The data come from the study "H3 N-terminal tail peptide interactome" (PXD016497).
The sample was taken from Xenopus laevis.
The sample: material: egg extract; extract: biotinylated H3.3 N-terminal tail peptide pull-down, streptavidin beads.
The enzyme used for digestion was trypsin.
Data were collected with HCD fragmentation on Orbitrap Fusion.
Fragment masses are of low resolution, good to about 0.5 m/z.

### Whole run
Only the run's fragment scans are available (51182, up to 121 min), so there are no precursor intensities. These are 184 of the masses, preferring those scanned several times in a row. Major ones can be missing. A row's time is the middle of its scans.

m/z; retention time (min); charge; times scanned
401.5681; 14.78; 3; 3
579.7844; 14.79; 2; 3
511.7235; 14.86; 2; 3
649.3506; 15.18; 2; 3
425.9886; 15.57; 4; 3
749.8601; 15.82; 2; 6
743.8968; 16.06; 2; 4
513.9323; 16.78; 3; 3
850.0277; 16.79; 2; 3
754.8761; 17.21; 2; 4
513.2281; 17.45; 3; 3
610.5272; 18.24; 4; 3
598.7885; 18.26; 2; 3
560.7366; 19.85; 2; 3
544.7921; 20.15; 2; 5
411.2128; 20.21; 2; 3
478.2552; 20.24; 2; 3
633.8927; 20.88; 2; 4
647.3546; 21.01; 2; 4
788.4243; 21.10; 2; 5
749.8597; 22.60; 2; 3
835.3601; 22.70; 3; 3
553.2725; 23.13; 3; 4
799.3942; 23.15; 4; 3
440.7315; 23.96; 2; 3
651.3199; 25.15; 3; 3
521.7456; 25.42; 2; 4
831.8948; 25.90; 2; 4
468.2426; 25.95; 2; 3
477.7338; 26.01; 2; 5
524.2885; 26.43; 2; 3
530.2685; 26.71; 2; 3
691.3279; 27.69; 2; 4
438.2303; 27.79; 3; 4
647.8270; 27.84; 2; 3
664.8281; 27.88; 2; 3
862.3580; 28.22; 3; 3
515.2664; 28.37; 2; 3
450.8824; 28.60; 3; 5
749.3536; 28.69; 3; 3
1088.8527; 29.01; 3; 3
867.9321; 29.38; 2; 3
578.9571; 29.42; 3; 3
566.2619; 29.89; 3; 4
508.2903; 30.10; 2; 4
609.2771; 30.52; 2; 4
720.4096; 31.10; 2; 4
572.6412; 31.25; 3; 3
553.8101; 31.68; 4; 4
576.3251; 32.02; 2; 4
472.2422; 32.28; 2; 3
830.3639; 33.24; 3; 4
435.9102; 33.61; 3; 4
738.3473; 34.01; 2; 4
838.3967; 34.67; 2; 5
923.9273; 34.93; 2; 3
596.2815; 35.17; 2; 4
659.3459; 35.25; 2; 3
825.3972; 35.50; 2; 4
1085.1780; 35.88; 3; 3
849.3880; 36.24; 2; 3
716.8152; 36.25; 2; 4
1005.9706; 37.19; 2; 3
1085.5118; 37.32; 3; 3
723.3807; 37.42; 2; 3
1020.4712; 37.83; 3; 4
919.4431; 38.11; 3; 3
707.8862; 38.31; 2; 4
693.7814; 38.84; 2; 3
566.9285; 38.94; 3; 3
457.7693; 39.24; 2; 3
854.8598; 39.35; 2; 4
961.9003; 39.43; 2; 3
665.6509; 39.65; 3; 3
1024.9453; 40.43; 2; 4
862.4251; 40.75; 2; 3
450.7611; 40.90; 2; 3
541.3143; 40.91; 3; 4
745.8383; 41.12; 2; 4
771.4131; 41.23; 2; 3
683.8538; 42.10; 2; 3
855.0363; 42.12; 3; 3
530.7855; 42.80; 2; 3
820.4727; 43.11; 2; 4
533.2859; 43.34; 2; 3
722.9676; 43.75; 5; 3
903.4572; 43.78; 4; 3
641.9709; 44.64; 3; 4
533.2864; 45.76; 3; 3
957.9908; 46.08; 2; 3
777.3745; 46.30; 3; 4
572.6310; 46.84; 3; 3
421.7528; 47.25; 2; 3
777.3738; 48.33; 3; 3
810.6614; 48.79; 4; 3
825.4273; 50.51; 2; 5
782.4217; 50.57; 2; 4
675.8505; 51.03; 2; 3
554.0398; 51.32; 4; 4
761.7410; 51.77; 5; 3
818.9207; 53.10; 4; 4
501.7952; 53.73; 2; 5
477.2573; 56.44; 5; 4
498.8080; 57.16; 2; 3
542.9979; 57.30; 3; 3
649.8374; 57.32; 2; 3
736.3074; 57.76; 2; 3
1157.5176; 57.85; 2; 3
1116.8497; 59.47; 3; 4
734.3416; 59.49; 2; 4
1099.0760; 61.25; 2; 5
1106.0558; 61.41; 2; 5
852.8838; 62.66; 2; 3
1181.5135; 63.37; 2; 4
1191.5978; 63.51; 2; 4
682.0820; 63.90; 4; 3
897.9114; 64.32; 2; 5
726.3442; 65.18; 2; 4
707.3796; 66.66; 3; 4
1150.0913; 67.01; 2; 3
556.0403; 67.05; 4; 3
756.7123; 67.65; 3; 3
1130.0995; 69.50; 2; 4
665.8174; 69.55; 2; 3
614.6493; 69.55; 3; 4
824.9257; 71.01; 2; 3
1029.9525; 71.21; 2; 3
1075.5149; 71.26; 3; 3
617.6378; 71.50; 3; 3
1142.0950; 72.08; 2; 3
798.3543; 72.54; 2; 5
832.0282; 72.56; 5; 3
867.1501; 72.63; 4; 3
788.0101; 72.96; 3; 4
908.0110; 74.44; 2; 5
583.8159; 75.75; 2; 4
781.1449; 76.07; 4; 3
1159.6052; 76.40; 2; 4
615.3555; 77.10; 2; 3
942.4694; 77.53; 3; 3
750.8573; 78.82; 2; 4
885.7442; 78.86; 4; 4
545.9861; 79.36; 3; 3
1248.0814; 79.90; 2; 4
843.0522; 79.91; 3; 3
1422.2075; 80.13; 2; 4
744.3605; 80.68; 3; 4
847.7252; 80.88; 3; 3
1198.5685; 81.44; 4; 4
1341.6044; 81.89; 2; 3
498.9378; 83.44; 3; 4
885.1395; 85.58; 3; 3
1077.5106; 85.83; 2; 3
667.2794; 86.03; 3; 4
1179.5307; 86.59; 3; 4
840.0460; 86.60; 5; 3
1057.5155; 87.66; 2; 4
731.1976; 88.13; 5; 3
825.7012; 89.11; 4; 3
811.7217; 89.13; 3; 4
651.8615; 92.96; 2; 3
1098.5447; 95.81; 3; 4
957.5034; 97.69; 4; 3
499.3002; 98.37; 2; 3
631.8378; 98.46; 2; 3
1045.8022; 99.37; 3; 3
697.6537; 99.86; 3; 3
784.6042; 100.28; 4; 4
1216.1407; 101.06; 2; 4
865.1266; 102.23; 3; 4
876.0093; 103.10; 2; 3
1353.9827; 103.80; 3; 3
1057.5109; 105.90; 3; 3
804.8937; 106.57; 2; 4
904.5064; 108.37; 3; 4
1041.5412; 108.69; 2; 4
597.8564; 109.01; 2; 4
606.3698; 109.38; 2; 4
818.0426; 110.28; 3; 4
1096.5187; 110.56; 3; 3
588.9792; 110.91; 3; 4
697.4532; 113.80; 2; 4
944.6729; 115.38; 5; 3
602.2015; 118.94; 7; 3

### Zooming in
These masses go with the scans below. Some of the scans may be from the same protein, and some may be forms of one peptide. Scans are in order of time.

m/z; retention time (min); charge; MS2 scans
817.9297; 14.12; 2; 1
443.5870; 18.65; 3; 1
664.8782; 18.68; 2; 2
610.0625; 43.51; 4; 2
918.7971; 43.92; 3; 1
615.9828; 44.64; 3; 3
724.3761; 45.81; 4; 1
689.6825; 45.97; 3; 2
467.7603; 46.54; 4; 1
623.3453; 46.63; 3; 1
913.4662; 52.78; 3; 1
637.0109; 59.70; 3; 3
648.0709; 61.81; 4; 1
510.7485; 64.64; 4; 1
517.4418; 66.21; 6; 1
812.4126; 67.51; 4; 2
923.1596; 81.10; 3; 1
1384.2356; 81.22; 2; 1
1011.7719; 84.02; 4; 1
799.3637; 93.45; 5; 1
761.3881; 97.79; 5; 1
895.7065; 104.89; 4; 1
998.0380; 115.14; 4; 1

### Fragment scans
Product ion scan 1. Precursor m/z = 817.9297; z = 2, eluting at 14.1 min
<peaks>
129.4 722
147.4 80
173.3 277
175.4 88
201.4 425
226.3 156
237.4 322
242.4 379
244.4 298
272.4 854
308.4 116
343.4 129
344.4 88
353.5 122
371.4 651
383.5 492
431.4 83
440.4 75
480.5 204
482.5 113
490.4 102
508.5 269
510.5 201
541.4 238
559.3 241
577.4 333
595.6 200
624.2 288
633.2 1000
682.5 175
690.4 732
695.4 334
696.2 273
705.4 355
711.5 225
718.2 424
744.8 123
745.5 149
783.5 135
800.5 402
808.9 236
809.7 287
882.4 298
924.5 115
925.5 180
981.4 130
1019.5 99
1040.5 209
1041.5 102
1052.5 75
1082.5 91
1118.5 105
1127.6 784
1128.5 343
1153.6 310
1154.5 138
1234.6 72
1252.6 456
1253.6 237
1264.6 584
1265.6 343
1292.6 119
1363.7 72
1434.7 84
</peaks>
Peptide call: TVAVHSDVDSAAVHVK
Chance of being right: 99%
Next best: none
Source protein: Propionyl-CoA carboxylase alpha chain, mitochondrial (pcca.L, A0A1L8HH71)
Peak labels:
y1+	147.4
y3+	383.5
y4+	482.5
y7+	711.5
y9+	925.5
y10+	1040.5
y11+	1127.6
y12+	1264.6
y12++	633.2
y13+	1363.7
y14+	1434.7
y14++	718.2
b2+	201.4
b3+	272.4
b4+	371.4
b5+	508.5
b6+	595.6
b9+	924.5
b11+	1082.5
b12+	1153.6
b13+	1252.6
b14++	695.4
b4-H2O+	353.5
b5-H2O+	490.4
b13-H2O+	1234.6
a2+	173.3
a3+	244.4
a4+	343.4
a5+	480.5
b6-H2O+ or b12++	577.4
a7+ or y13++	682.5
precursor-H2O++	808.9
y10+ 13C	1041.5
y11+ 13C	1128.5
b12+ 13C	1154.5
b13+ 13C	1253.6
y12+ 13C	1265.6

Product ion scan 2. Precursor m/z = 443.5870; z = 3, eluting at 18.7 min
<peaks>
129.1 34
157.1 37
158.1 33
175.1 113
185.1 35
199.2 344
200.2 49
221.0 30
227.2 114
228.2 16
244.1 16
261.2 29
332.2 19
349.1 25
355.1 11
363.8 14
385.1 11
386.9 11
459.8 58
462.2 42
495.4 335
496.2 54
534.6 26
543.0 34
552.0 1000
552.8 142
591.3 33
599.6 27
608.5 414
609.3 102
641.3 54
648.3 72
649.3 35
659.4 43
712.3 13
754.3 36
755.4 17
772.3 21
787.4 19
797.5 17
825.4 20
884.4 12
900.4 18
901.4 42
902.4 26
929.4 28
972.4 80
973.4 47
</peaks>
Peptide call: ILIANRGEIACR
Chance of being right: 99%
Next best: none
Source protein: Propionyl-CoA carboxylase alpha chain, mitochondrial (pcca.L, A0A1L8HH71)
Peak labels:
y1+	175.1
y3+	349.1
y4+	462.2
y5+	591.3
y6+	648.3
y8++	459.8
y9++	495.4
y10++	552.0
y11++	608.5
b2+	227.2
y1-H2O+	157.1
y2-NH3+	261.2
a2+	199.2
y6+ 13C	649.3

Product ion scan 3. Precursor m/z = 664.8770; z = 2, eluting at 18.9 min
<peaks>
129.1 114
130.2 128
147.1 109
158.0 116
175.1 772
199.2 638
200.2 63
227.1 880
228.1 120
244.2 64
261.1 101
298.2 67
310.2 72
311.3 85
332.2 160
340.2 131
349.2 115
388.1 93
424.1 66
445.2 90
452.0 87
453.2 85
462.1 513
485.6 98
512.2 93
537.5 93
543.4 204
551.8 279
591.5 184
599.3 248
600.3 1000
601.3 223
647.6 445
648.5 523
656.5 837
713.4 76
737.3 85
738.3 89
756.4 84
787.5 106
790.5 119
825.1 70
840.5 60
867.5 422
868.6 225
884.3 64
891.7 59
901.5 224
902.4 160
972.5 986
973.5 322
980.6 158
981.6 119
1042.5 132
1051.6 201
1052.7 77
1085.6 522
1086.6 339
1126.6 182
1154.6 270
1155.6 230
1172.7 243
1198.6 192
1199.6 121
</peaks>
The same neutral mass as scan 2, at another charge and at about the same time. The peaks in common include scan 2's b2+, y1+, y3+, y4+, y6+ and y10++.
Peptide call: ILIANRGEIACR
Chance of being right: 99%
Next best: none
Source protein: Propionyl-CoA carboxylase alpha chain, mitochondrial (pcca.L, A0A1L8HH71)
Peak labels:
y1+	175.1
y3+	349.2
y4+	462.1
y6+	648.5
y10++	551.8
b2+	227.1
b3+	340.2
b8+	867.5
b9+	980.6
b10+	1051.6
b11+	1154.6
y1-NH3+	158.0
y2-NH3+	261.1
y4-NH3+	445.2
y9-NH3+	972.5
y11-NH3+	1198.6
a2+	199.2
a11+	1126.6
y3-NH3+ or b6-H2O++	332.2
b8+ 13C	868.6
y9-NH3+ 13C	973.5
b9+ 13C	981.6
b10+ 13C	1052.7
b11+ 13C	1155.6
y11-NH3+ 13C	1199.6

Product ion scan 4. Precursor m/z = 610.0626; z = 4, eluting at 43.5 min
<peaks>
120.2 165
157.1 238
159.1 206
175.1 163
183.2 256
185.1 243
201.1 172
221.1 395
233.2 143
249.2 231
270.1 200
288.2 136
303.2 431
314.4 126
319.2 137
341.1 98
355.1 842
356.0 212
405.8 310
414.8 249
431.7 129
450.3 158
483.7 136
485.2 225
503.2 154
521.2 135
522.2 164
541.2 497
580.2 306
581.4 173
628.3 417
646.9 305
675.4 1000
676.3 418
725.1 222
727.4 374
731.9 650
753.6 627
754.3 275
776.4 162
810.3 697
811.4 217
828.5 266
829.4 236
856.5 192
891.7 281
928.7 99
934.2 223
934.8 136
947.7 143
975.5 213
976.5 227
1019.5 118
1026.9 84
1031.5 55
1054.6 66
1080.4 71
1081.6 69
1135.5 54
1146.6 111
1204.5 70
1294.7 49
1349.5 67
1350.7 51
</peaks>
Peptide call: RLAAESVTFIGPDTHAIHAMGDK
Chance of being right: 99%
Next best: none
Source protein: Propionyl-CoA carboxylase alpha chain, mitochondrial (pcca.L, A0A1L8HH71)
Peak labels:
y3+	319.2
y4+	450.3
y5+	521.2
y10+	1080.4
y12++	646.9
y12+++	431.7
y13+	1349.5
y13++	675.4
y14++	731.9
b2+	270.1
b3+	341.1
b5+	541.2
b6+	628.3
b7+	727.4
b8+	828.5
b8++	414.8
b9+	975.5
y5-H2O+	503.2
y7-NH3+	754.3
imm F	120.2
y13+ 13C	1350.7

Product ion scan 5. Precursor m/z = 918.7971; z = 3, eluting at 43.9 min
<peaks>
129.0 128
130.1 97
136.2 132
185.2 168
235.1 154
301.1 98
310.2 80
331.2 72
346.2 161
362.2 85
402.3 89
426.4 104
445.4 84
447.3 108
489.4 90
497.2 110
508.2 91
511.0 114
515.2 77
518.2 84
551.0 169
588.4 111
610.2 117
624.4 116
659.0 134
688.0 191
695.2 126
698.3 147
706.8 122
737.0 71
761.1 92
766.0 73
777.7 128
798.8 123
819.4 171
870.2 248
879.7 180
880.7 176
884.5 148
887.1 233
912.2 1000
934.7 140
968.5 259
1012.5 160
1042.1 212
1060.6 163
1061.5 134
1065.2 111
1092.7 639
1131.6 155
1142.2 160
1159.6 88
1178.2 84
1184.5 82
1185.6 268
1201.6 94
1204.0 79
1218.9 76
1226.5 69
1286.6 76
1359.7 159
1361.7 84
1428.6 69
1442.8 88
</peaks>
Peptide call: LAAESVTFIGPDTHAIHAM[Oxidation]GDKIESK
Chance of being right: 90%
Next best: none
Source protein: Propionyl-CoA carboxylase alpha chain, mitochondrial (pcca.L, A0A1L8HH71)
Peak labels:
y10+	1131.6
y14++	777.7
y17++	912.2
y18++	968.5
y19++	1042.1
y19+++	695.2
y20++	1092.7
y21++	1142.2
y22++	1185.6
b2+	185.2
b8+	819.4
b12+	1201.6
b25+++	870.2
y3-NH3+	346.2
y11-H2O+	1226.5

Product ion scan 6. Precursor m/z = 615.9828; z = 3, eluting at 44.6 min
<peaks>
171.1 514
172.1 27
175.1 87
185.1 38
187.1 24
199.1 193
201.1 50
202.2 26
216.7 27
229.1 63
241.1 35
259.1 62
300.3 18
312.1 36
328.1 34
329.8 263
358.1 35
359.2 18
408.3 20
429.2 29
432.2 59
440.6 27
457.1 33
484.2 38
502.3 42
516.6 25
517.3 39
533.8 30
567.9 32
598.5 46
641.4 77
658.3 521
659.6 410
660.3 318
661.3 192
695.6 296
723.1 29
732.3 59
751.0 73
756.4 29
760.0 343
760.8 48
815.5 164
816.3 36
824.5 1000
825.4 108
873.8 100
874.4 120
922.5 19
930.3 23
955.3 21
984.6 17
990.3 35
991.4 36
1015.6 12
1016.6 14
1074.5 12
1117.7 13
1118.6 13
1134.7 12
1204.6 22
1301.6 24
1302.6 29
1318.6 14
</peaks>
Peptide call: VVEEAPSTFLDPETRR
Chance of being right: 99%
Next best: none
Source protein: Propionyl-CoA carboxylase alpha chain, mitochondrial (pcca.L, A0A1L8HH71)
Peak labels:
y1+	175.1
y3+	432.2
y3++	216.7
y5+	658.3
y5++	329.8
y8++	517.3
y9++	567.9
y11+	1318.6
y11++	659.6
y12++	695.6
y13++	760.0
y14++	824.5
y15++	873.8
b2+	199.1
b3+	328.1
b4+	457.1
y5-NH3+	641.4
y6-NH3+	756.4
y10-NH3+	1204.6
y11-NH3+	1301.6
y13-H2O++	751.0
y14-H2O++	815.5
a2+	171.1

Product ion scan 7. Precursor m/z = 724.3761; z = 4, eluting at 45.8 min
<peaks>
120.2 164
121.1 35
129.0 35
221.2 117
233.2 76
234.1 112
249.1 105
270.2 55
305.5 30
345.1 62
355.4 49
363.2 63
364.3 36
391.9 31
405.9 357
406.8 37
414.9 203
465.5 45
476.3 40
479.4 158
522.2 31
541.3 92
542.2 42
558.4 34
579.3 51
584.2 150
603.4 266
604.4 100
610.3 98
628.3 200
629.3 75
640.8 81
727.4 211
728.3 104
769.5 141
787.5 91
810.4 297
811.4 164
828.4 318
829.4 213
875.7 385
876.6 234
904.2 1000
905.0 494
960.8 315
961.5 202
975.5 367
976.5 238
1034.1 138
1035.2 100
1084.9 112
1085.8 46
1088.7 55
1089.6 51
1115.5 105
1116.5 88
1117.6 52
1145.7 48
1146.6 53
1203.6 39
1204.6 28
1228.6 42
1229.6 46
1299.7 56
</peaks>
Compared with scan 4, the neutral mass is about 457.25 Da heavier. Shared peaks include that scan's b2+, b5+, b6+, b7+, b8+, b8++ and b9+. Shifted by that mass, divided by the ion's charge: that scan's y12++ to 875.7 (y16++ here), y12+++ to 584.2 (y16+++ here), y13++ to 904.2 (y17++ here), y14++ to 960.8 (y18++ here).
Peptide call: RLAAESVTFIGPDTHAIHAMGDKIESK
Chance of being right: 99%
Next best: none
Source protein: Propionyl-CoA carboxylase alpha chain, mitochondrial (pcca.L, A0A1L8HH71)
Peak labels:
y2+	234.1
y3+	363.2
y4+	476.3
y5+	604.4
y10+	1115.5
y10++	558.4
y11+	1228.6
y12+	1299.7
y14++	769.5
y16++	875.7
y16+++	584.2
y17++	904.2
y18++	960.8
y18+++	640.8
y19++	1034.1
y20++	1084.9
b2+	270.2
b5+	541.3
b6+	628.3
b7+	727.4
b8+	828.4
b8++	414.9
b9+	975.5
b11+	1145.7
y3-H2O+	345.1
b6-H2O+	610.3
b8-H2O+	810.4
b8-H2O++	405.9
imm F	120.2
b5+ 13C	542.2
b6+ 13C	629.3
b7+ 13C	728.3
b8+ 13C	829.4
b9+ 13C	976.5
y10+ 13C	1116.5

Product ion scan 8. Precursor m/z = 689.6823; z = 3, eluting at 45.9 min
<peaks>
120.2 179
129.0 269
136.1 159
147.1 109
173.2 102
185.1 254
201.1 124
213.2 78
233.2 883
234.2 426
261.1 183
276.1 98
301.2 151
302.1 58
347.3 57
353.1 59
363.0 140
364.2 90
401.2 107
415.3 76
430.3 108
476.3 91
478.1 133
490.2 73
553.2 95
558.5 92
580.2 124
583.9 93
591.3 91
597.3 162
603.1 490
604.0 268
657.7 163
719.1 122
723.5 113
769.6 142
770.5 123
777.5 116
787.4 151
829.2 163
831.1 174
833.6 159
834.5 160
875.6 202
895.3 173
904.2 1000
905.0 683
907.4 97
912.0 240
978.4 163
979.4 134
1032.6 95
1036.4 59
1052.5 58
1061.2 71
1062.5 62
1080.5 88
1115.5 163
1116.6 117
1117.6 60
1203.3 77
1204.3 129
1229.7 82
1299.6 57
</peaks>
Relative to scan 7, the neutral mass is about 827.45 Da lighter. The peaks in common include that scan's y3+, y4+, y10+, y10++, y12+, y14++, y16++ and y17++.
Peptide call: FIGPDTHAIHAMGDKIESK
Chance of being right: 99%
Next best: none
Source protein: Propionyl-CoA carboxylase alpha chain, mitochondrial (pcca.L, A0A1L8HH71)
Peak labels:
y1+	147.1
y2+	234.2
y3+	363.0
y4+	476.3
y8+	907.4
y9+	978.4
y9++	490.2
y10+	1115.5
y10++	558.5
y12+	1299.6
y13++	719.1
y14++	769.6
y16++	875.6
y17++	904.2
y17+++	603.1
b2+	261.1
b4+	415.3
y1-H2O+	129.0
b14-H2O++	723.5
b15-H2O++	787.4
a2+	233.2
y10+ 13C	1116.6

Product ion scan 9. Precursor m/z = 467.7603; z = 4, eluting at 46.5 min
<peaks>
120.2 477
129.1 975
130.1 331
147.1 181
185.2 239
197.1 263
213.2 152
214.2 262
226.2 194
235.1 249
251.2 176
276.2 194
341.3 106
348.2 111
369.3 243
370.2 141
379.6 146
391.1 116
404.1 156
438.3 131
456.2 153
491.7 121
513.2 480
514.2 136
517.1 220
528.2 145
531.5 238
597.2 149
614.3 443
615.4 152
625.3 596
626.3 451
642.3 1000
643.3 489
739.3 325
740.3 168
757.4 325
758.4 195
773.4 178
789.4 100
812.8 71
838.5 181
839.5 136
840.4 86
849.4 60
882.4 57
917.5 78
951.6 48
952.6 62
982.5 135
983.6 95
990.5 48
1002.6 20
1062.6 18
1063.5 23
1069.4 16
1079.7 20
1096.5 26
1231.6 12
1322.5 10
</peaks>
Peptide call: RVLSGEFQIVNPHLMK
Chance of being right: 99%
Next best: none
Source protein: Ribonucleoside-diphosphate reductase (rrm1.S, A0A8J1MGU0)
Peak labels:
y1+	147.1
y3+	391.1
y4+	528.2
y5+	625.3
y6+	739.3
y7+	838.5
y8+	951.6
b3+	369.3
b3++	185.2
b4+	456.2
b5+	513.2
b6+	642.3
b7+	789.4
b8+	917.5
b4-H2O+	438.3
a3+	341.3
a1+ or y1-H2O+	129.1
y10++ or a6+	614.3
imm F	120.2
b5+ 13C	514.2
b6+ 13C	643.3
y6+ 13C	740.3

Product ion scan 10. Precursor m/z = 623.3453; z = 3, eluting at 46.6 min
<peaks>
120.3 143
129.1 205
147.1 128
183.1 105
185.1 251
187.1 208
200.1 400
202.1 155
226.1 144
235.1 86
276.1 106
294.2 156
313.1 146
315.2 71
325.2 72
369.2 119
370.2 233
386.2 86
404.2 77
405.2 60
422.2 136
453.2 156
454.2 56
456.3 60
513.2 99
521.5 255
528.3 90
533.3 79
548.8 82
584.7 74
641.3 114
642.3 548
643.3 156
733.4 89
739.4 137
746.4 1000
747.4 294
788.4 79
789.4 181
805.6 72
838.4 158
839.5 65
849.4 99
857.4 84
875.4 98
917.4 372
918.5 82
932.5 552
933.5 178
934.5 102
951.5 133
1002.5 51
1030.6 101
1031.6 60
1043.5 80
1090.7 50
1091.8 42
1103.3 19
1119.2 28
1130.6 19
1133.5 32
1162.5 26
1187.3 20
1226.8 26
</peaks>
Same neutral mass as scan 9, in a different charge state and at about the same time. The peaks in common include scan 9's b6+, b7+, b8+, y1+, y4+, y6+, y7+ and y8+.
Peptide call: RVLSGEFQIVNPHLMK
Chance of being right: 99%
Next best: none
Source protein: Ribonucleoside-diphosphate reductase (rrm1.S, A0A8J1MGU0)
Peak labels:
y1+	147.1
y4+	528.3
y6+	739.4
y6++	370.2
y7+	838.4
y8+	951.5
b3+	369.2
b3++	185.1
b4+	456.3
b5+	513.2
b6+	642.3
b7+	789.4
b8+	917.4
b9+	1030.6
b6+ 13C	643.3
y7+ 13C	839.5
b8+ 13C	918.5
b9+ 13C	1031.6

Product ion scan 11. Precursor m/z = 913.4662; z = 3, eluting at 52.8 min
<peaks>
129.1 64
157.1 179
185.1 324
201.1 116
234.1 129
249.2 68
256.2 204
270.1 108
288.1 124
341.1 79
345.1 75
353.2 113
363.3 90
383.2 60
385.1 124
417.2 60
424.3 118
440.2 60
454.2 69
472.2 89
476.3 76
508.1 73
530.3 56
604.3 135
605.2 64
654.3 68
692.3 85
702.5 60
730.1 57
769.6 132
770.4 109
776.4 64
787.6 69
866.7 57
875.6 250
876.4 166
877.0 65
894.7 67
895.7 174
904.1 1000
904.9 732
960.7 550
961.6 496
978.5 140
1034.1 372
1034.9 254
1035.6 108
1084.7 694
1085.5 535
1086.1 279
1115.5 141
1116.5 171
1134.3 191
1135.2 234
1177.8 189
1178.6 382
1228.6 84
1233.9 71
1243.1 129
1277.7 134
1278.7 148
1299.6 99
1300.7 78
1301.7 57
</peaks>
Against scan 5, the neutral mass is about 15.99 Da lighter. Shared peaks include scan 5's b2+. Shifted by that mass, divided by the ion's charge: scan 5's y10+ to 1115.5, y14++ to 769.6, y17++ to 904.1, y18++ to 960.7, y19++ to 1034.1.
Peptide call: LAAESVTFIGPDTHAIHAMGDKIESK
Chance of being right: 99%
Next best: none
Source protein: Propionyl-CoA carboxylase alpha chain, mitochondrial (pcca.L, A0A1L8HH71)
Peak labels:
y2+	234.1
y3+	363.3
y4+	476.3
y5+	604.3
y7+	776.4
y9+	978.5
y10+	1115.5
y11+	1228.6
y12+	1299.6
y14++	769.6
y16++	875.6
y17++	904.1
y18++	960.7
y19++	1034.1
y20++	1084.7
y21++	1134.3
y22++	1177.8
y24++	1277.7
b2+	185.1
b3+	256.2
b4+	385.1
b5+	472.2
y1-H2O+	129.1
y3-H2O+	345.1
b7-H2O+	654.3
a2+	157.1
y5+ 13C	605.2
y12+ 13C	1300.7

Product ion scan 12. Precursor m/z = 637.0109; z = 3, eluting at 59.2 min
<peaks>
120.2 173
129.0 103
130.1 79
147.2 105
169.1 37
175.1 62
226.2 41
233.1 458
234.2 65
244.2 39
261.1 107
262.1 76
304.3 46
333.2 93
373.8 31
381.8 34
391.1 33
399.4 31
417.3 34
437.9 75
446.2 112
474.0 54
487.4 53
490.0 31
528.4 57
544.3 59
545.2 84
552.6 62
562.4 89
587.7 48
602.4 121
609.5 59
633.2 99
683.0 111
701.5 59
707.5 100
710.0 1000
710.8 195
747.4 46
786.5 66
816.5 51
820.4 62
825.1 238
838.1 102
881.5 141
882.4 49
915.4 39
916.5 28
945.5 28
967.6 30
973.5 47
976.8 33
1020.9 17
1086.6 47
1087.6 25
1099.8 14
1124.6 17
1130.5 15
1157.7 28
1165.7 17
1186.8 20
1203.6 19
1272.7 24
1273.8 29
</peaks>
Peptide call: FIDDPRHIEIQVLADK
Chance of being right: 99%
Next best: none
Source protein: Propionyl-CoA carboxylase alpha chain, mitochondrial (pcca.L, A0A1L8HH71)
Peak labels:
y1+	147.2
y3+	333.2
y4+	446.2
y5+	545.2
y7+	786.5
y8+	915.4
y10+	1165.7
y12++	710.0
y14++	825.1
b2+	261.1
b9++	562.4
b11++	683.0
y1-H2O+	129.0
y5-NH3+	528.4
a2+	233.1
y15++ or b7+	881.5
imm F	120.2
y8+ 13C	916.5

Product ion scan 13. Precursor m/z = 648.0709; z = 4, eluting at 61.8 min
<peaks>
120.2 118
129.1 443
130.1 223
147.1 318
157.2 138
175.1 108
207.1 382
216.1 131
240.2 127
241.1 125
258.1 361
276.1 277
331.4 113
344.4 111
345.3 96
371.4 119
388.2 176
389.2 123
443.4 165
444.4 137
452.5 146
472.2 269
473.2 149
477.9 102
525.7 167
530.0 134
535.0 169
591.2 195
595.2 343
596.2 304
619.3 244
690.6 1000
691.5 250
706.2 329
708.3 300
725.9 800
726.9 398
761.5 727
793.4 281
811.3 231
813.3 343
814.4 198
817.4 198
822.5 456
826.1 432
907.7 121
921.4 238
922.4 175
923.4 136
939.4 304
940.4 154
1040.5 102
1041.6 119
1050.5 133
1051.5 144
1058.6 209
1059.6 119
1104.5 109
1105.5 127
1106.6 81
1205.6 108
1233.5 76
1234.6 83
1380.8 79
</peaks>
Peptide call: EGFRFSSQEAASSFGDDRLLIEK
Chance of being right: 99%
Next best: none
Source protein: Propionyl-CoA carboxylase alpha chain, mitochondrial (pcca.L, A0A1L8HH71)
Peak labels:
y1+	147.1
y2+	276.1
y3+	389.2
y9+	1058.6
y9++	530.0
y10+	1205.6
y12++	690.6
y13++	725.9
y14++	761.5
y15++	826.1
b7+	811.3
b8+	939.4
b9++	535.0
y1-H2O+	129.1
y2-H2O+	258.1
b4-H2O+	472.2
b5-H2O+	619.3
b6-H2O+	706.2
b7-H2O+	793.4
b8-H2O+	921.4
b9-NH3+	1051.5
y9-H2O+ or a9+	1040.5
y19-H2O++ or y9-NH3+	1041.6
y19++ or b9-H2O+	1050.5
imm F	120.2
b8+ 13C	940.4
y9+ 13C	1059.6

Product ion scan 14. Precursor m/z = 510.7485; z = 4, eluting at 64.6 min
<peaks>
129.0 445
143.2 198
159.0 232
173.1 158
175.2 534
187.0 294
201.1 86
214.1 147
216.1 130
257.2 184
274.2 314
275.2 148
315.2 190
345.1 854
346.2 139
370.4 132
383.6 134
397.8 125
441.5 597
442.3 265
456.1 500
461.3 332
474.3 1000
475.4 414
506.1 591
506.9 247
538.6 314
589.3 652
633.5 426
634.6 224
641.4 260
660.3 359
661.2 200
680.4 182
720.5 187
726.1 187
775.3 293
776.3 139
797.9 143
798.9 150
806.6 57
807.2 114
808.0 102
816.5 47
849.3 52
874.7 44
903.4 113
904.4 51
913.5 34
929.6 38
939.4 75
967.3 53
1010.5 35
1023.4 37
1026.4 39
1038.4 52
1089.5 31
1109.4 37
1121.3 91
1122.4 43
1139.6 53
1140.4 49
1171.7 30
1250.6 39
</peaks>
Peptide call: VNTIPGFDGVVKDADEAVR + a calcium ion in place of two protons (+37.947 Da) (site open)
Chance of being right: 90%
Next best: none
Source protein: Propionyl-CoA carboxylase alpha chain, mitochondrial (pcca.L, A0A1L8HH71)
Peak labels:
y1+	175.2
y2+	274.2
y3+	345.1
y3++	173.1
y4+	474.3
y5+	589.3
y6+	660.3
y7+	775.3
y8+	903.4
y15++	807.2
y15+++	538.6
b2+	214.1
b3+	315.2
b9+	939.4
b10+	1038.4
b12++	633.5
y2-NH3+	257.2
y15-H2O++	797.9
b9-H2O++	461.3
y4+ 13C	475.4
y6+ 13C	661.2
y7+ 13C	776.3
y8+ 13C	904.4

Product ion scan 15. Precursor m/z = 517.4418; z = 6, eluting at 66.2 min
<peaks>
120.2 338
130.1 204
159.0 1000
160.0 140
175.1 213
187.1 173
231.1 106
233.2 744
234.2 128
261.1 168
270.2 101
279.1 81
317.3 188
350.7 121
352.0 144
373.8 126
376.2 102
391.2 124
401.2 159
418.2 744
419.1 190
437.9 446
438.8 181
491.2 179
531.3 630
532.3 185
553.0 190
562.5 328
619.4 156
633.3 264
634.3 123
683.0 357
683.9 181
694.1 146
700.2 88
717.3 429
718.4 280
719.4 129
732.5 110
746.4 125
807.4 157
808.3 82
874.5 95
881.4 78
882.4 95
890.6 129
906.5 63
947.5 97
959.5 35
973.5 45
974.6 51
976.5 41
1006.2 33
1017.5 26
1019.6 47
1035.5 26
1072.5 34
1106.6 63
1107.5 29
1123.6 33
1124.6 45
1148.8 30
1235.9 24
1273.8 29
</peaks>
Relative to scan 12, the neutral mass is about 1190.60 Da heavier. The peaks in common include scan 12's b2+, b9++ and b11++.
Peptide call: FIDDPRHIEIQVLADKHGNALWLNER
Chance of being right: 99%
Next best: none
Source protein: Propionyl-CoA carboxylase alpha chain, mitochondrial (pcca.L, A0A1L8HH71)
Peak labels:
y1+	175.1
y3+	418.2
y4+	531.3
y5+	717.3
y9+	1072.5
b2+	261.1
b3+	376.2
b4+	491.2
b7+	881.4
b9+	1123.6
b9++	562.5
b11++	683.0
b12++	732.5
b15++	882.4
y3-NH3+	401.2
y5-NH3+	700.2
b8-H2O+	976.5
b9-NH3+	1106.6
a2+	233.2
imm F	120.2
imm W	159.0
y3+ 13C	419.1
y4+ 13C	532.3
b9-NH3+ 13C	1107.5

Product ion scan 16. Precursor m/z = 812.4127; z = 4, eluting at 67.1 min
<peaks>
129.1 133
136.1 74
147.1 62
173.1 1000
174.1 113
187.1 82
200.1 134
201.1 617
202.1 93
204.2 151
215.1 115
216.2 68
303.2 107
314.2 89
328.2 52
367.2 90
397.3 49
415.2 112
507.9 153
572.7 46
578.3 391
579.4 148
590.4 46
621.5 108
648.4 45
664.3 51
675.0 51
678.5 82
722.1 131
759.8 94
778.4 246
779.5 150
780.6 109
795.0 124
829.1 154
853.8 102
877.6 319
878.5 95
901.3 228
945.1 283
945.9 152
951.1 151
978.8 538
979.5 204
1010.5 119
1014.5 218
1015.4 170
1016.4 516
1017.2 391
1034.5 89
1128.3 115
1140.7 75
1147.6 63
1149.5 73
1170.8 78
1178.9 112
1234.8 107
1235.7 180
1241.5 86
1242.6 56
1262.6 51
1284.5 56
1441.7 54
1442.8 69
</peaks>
Peptide call: TVITMAADRGAFIDQSQSLNIHVAEPNYGK
Chance of being right: 99%
Next best: none
Source protein: Ribonucleoside-diphosphate reductase (rrm1.S, A0A8J1MGU0)
Peak labels:
y1+	147.1
y2+	204.2
y3+	367.2
y5+	578.3
y7+	778.4
y9+	1014.5
y9++	507.9
y11+	1241.5
y11++	621.5
y13+	1441.7
y15++	829.1
y23+++	853.8
y25+++	901.3
y26+++	945.1
y27+++	978.8
b2+	201.1
b3+	314.2
b4+	415.2
b29+++	1034.5
y1-H2O+	129.1
y2-NH3+	187.1
b4-H2O+	397.3
a2+	173.1
y8+ or y24+++	877.6
b10+ or y28+++	1016.4
b12+ or b23++	1234.8
imm Y	136.1
y5+ 13C	579.4
y7+ 13C	779.5
y9+ 13C	1015.4
y11+ 13C	1242.6

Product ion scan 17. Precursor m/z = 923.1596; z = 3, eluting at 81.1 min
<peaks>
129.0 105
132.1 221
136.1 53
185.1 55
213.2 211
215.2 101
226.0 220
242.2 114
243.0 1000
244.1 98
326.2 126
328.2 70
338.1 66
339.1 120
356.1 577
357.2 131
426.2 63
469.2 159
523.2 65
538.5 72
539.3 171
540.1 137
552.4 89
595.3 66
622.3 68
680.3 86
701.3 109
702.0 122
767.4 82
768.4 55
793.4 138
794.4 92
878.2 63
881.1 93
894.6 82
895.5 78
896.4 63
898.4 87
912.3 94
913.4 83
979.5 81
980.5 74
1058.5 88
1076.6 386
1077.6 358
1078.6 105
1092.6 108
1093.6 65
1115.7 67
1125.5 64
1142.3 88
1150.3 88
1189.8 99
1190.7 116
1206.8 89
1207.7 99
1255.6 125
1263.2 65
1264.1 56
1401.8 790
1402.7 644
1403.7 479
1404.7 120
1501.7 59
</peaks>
Peptide call: NQIIANNGSIQNVPDIPADLKELYK
Chance of being right: 99%
Next best: none
Source protein: Ribonucleoside-diphosphate reductase (rrm1.S, A0A8J1MGU0)
Peak labels:
y4+	552.4
y5+	680.3
y6+	793.4
y8+	979.5
y9+	1076.6
y10+	1189.8
y10++	595.3
y12+	1401.8
y12++	701.3
y21++	1150.3
y22++	1206.8
y23++	1263.2
b2+	243.0
b3+	356.1
b4+	469.2
b7+	768.4
b9+	912.3
y1-H2O+	129.0
y9-H2O+	1058.5
b2-NH3+	226.0
b3-H2O+	338.1
b3-NH3+	339.1
b5-NH3+	523.2
a3+	328.2
a11+	1125.5
y14+++ or y9++	539.3
imm Y	136.1
b3+ 13C	357.2
y12+ 13C	1402.7

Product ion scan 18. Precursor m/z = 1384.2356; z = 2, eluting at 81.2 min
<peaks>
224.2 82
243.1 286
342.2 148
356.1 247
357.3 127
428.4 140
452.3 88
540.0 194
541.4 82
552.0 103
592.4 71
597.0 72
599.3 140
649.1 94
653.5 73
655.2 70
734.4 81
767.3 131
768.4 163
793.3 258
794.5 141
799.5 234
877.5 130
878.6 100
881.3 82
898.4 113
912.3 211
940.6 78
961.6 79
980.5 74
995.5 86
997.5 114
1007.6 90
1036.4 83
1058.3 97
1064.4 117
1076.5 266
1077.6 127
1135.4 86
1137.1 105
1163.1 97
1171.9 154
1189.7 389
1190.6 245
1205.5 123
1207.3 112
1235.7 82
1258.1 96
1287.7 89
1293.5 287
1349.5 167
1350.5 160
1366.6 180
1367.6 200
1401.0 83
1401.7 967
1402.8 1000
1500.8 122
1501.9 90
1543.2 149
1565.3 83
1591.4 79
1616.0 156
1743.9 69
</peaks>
Same neutral mass as scan 17, in a different charge state and at about the same time. Shared peaks include that scan's b2+, b3+, b7+, b9+, y6+, y9+, y10+ and y12+.
Peptide call: NQIIANNGSIQNVPDIPADLKELYK
Chance of being right: 90%
Next best: none
Source protein: Ribonucleoside-diphosphate reductase (rrm1.S, A0A8J1MGU0)
Peak labels:
y6+	793.3
y9+	1076.5
y10+	1189.7
y12+	1401.7
y13+	1500.8
b2+	243.1
b3+	356.1
b7+	768.4
b9+	912.3
b13+	1366.6
y8-H2O+	961.6
b10-H2O+	1007.6
b11-H2O+	1135.4
b13-NH3+	1349.5
a10+	997.5
y6+ 13C	794.5
y9+ 13C	1077.6
y10+ 13C	1190.6
b13-NH3+ 13C	1350.5
y12+ 13C	1402.8
y13+ 13C	1501.9

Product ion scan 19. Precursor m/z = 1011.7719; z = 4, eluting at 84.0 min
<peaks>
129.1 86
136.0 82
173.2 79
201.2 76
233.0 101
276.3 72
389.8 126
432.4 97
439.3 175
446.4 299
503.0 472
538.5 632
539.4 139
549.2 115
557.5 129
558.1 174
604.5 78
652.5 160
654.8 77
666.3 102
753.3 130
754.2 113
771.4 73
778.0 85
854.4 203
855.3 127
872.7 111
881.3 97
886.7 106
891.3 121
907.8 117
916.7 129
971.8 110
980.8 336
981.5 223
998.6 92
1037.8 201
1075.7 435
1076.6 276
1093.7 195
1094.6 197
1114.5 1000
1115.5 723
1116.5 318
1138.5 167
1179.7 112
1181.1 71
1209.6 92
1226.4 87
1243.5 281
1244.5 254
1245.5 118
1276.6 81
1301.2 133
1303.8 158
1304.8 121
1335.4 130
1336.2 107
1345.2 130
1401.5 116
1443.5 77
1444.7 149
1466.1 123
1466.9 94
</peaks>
Peptide call: HGIRNSLLLAPMPTASTAQILGNNESIEPYTSNIYTR selected as M+1
Chance of being right: 55%
Next best: HGIRNSLLLAPMPTASTAQ[Deamidated]ILGNNESIEPYTSNIYTR (20%); HGIRNSLLLAPMPTASTAQILGN[Deamidated]NESIEPYTSNIYTR (10%)
Source protein: Ribonucleoside-diphosphate reductase (rrm1.S, A0A8J1MGU0)
Peak labels (top candidate):
y2+	276.3
y3+	439.3
y5+	666.3
y6+	753.3
y7+	854.4
y9+	1114.5
y9++	558.1
y10+	1243.5
y12+	1443.5
b4++	233.0
b7++	389.8
b8+	891.3
b8++	446.4
b9++	503.0
b10+	1075.7
b10++	538.5
b12+	1303.8
b12++	652.5
b17++	881.3
b18++	916.7
b19++	980.8
b21++	1093.7
b25++	1301.2
b26-H2O++	1335.4
imm Y	136.0
y7+ 13C	855.3
b10+ 13C	1076.6
y9+ 13C	1115.5
y10+ 13C	1244.5
b12+ 13C	1304.8

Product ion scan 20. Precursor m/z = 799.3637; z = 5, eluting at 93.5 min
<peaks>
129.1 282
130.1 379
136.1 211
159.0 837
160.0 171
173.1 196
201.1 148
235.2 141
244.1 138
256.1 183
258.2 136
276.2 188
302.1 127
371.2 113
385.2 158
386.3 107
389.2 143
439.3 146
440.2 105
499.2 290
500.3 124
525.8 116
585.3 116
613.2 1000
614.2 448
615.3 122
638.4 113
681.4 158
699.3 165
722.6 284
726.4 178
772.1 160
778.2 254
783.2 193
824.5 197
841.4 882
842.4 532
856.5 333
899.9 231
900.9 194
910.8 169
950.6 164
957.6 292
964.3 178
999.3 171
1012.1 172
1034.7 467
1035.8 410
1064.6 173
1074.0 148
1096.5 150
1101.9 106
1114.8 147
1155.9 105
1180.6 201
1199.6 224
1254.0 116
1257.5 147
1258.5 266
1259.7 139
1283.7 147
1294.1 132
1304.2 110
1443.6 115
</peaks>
Peptide call: RVENNLDWSLM[Oxidation]CPHE[Dehydrated]CPGLEEVWGDKFEELYEK
Chance of being right: 75%
Next best: none
Source protein: Ribonucleoside-diphosphate reductase (rrm1.S, A0A8J1MGU0), if the peptide is right
Peak labels:
y2+	276.2
y3+	439.3
y5+	681.4
y10+	1257.5
y11+	1443.6
y11++	722.6
y12++	772.1
y17++	1034.7
y21++	1258.5
b2+	256.1
b3+	385.2
b4+	499.2
b5+	613.2
b6+	726.4
b7+	841.4
b14++	856.5
b17++	1012.1
y1-NH3+	130.1
y2-H2O+	258.2
b9-H2O+	1096.5
a5+	585.3
a10+	1199.6
y7+ or y15++	957.6
imm Y	136.1
imm W	159.0
b4+ 13C	500.3
b5+ 13C	614.2
b7+ 13C	842.4

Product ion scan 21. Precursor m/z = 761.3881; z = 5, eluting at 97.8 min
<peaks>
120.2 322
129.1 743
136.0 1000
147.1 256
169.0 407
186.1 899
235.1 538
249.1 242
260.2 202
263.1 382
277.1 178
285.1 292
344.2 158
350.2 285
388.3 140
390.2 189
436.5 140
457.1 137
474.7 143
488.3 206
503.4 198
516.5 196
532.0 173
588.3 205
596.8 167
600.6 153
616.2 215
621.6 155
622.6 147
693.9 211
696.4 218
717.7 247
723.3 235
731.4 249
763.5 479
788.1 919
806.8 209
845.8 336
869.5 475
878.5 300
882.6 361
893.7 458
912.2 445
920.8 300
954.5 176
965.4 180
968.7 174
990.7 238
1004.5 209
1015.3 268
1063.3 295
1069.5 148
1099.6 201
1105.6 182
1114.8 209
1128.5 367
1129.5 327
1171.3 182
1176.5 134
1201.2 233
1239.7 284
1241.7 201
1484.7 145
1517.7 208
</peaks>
Peptide call: YVDQGGNKRPGAFAIYLEPWHYDVFDFLDLKK selected as M+1
Chance of being right: 99%
Next best: none
Source protein: a variant or close relative of Ribonucleoside-diphosphate reductase (rrm1.S, A0A8J1MGU0)
Peak labels:
y1+	147.1
y3+	388.3
y4+	503.4
y6+	763.5
y7+	878.5
y10+	1239.7
y14++	912.2
y17++	1114.8
y18++	1171.3
y28+++	1099.6
b2+	263.1
b14++	731.4
b15++	788.1
b16++	869.5
b18++	990.7
b23+++	893.7
y1-H2O+	129.1
y17-H2O++	1105.6
b4-H2O+	488.3
a2+	235.1
a3+	350.2
imm F	120.2
imm Y	136.0

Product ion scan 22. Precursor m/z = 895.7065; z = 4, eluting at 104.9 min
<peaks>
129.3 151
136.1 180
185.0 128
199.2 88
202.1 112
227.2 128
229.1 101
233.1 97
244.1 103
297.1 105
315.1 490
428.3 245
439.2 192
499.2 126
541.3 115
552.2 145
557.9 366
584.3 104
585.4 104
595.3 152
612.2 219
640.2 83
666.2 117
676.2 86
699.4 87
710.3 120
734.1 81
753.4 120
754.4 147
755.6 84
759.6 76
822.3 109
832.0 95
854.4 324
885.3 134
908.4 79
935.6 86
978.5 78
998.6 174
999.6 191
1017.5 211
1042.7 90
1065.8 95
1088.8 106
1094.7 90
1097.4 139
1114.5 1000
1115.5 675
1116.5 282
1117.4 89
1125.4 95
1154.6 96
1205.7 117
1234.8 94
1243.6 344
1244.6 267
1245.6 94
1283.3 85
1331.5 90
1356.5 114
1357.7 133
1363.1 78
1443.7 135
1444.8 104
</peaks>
Peptide call: NSLLLAPMPTASTAQILGNNESIEPYTSNIYTR
Chance of being right: 99%
Next best: none
Source protein: Ribonucleoside-diphosphate reductase (rrm1.S, A0A8J1MGU0)
Peak labels:
y3+	439.2
y4+	552.2
y5+	666.2
y6+	753.4
y7+	854.4
y8+	1017.5
y9+	1114.5
y9++	557.9
y10+	1243.6
y12+	1443.7
y18++	1042.7
b2+	202.1
b3+	315.1
b4+	428.3
b5+	541.3
b2-NH3+	185.0
b3-H2O+	297.1
b6-NH3+	595.3
a6+	584.3
imm Y	136.1
y9+ 13C	1115.5
y10+ 13C	1244.6
y12+ 13C	1444.8

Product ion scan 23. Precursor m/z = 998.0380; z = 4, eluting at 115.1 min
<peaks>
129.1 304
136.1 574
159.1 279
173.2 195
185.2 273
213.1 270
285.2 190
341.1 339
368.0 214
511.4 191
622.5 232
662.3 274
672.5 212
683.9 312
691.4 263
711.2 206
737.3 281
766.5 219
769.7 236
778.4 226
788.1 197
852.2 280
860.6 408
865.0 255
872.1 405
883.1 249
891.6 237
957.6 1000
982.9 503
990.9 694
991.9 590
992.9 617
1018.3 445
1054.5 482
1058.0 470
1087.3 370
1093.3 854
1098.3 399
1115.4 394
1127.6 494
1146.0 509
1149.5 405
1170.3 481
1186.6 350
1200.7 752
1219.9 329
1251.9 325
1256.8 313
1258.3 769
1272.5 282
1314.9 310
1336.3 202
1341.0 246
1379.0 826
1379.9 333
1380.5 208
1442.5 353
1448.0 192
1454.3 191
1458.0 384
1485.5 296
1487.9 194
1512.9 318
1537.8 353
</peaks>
Peptide call: VIQGLYSGVTTIELDTLAAETAATLTTKHPDYAILAAR[Deamidated]
Chance of being right: 85%
Next best: none
Source protein: Ribonucleoside-diphosphate reductase (rrm1.S, A0A8J1MGU0)
Peak labels:
y7+	778.4
y10+	1127.6
y13+	1458.0
y16++	872.1
y23++	1200.7
y24++	1258.3
y25++	1314.9
b2+	213.1
b5+	511.4
b37+++	1272.5
y1-NH3+	159.1
b22-H2O++	1115.4
a2+	185.2
y20++ or y30+++	1058.0
imm Y	136.1

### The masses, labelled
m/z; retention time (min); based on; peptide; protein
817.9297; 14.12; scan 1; TVAVHSDVDSAAVHVK; pcca.L
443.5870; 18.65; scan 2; ILIANRGEIACR; pcca.L
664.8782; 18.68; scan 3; ILIANRGEIACR; pcca.L
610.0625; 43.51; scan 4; RLAAESVTFIGPDTHAIHAMGDK; pcca.L
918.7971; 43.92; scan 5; LAAESVTFIGPDTHAIHAM[Oxidation]GDKIESK; pcca.L
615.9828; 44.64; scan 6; VVEEAPSTFLDPETRR; pcca.L
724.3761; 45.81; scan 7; RLAAESVTFIGPDTHAIHAMGDKIESK; pcca.L
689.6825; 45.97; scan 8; FIGPDTHAIHAMGDKIESK; pcca.L
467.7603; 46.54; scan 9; RVLSGEFQIVNPHLMK; rrm1.S
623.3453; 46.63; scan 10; RVLSGEFQIVNPHLMK; rrm1.S
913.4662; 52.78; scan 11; LAAESVTFIGPDTHAIHAMGDKIESK; pcca.L
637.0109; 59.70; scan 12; FIDDPRHIEIQVLADK; pcca.L
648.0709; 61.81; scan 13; EGFRFSSQEAASSFGDDRLLIEK; pcca.L
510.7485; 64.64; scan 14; VNTIPGFDGVVKDADEAVR with a calcium ion in place of two protons (+37.947 Da); the site is not settled; pcca.L
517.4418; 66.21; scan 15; FIDDPRHIEIQVLADKHGNALWLNER; pcca.L
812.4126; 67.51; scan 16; TVITMAADRGAFIDQSQSLNIHVAEPNYGK; rrm1.S
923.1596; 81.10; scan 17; NQIIANNGSIQNVPDIPADLKELYK; rrm1.S
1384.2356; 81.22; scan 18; NQIIANNGSIQNVPDIPADLKELYK; rrm1.S
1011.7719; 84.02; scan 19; HGIRNSLLLAPMPTASTAQILGNNESIEPYTSNIYTR selected as M+1 (modification uncertain); rrm1.S
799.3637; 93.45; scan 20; RVENNLDWSLM[Oxidation]CPHE[Dehydrated]CPGLEEVWGDKFEELYEK (uncertain); rrm1.S, if the peptide is right
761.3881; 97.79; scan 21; YVDQGGNKRPGAFAIYLEPWHYDVFDFLDLKK selected as M+1; a variant or close relative of rrm1.S
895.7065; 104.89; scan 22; NSLLLAPMPTASTAQILGNNESIEPYTSNIYTR; rrm1.S
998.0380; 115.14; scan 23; VIQGLYSGVTTIELDTLAAETAATLTTKHPDYAILAAR[Deamidated]; rrm1.S

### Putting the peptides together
- Scans 1, 2, 3, 4, 5, 6, 7, 8, 11, 12, 13, 14 and 15: 11 peptides of Propionyl-CoA carboxylase alpha chain, mitochondrial (pcca.L, A0A1L8HH71). These scans cover residues 62-73, 85-100, 151-177, 185-203, 236-284 and 295-310 of its 724 residues.
- Scans 9, 10, 16, 17, 18, 19, 21, 22 and 23: 7 peptides of Ribonucleoside-diphosphate reductase (rrm1.S, A0A8J1MGU0) or of its close relatives. Scan 20 may belong here too.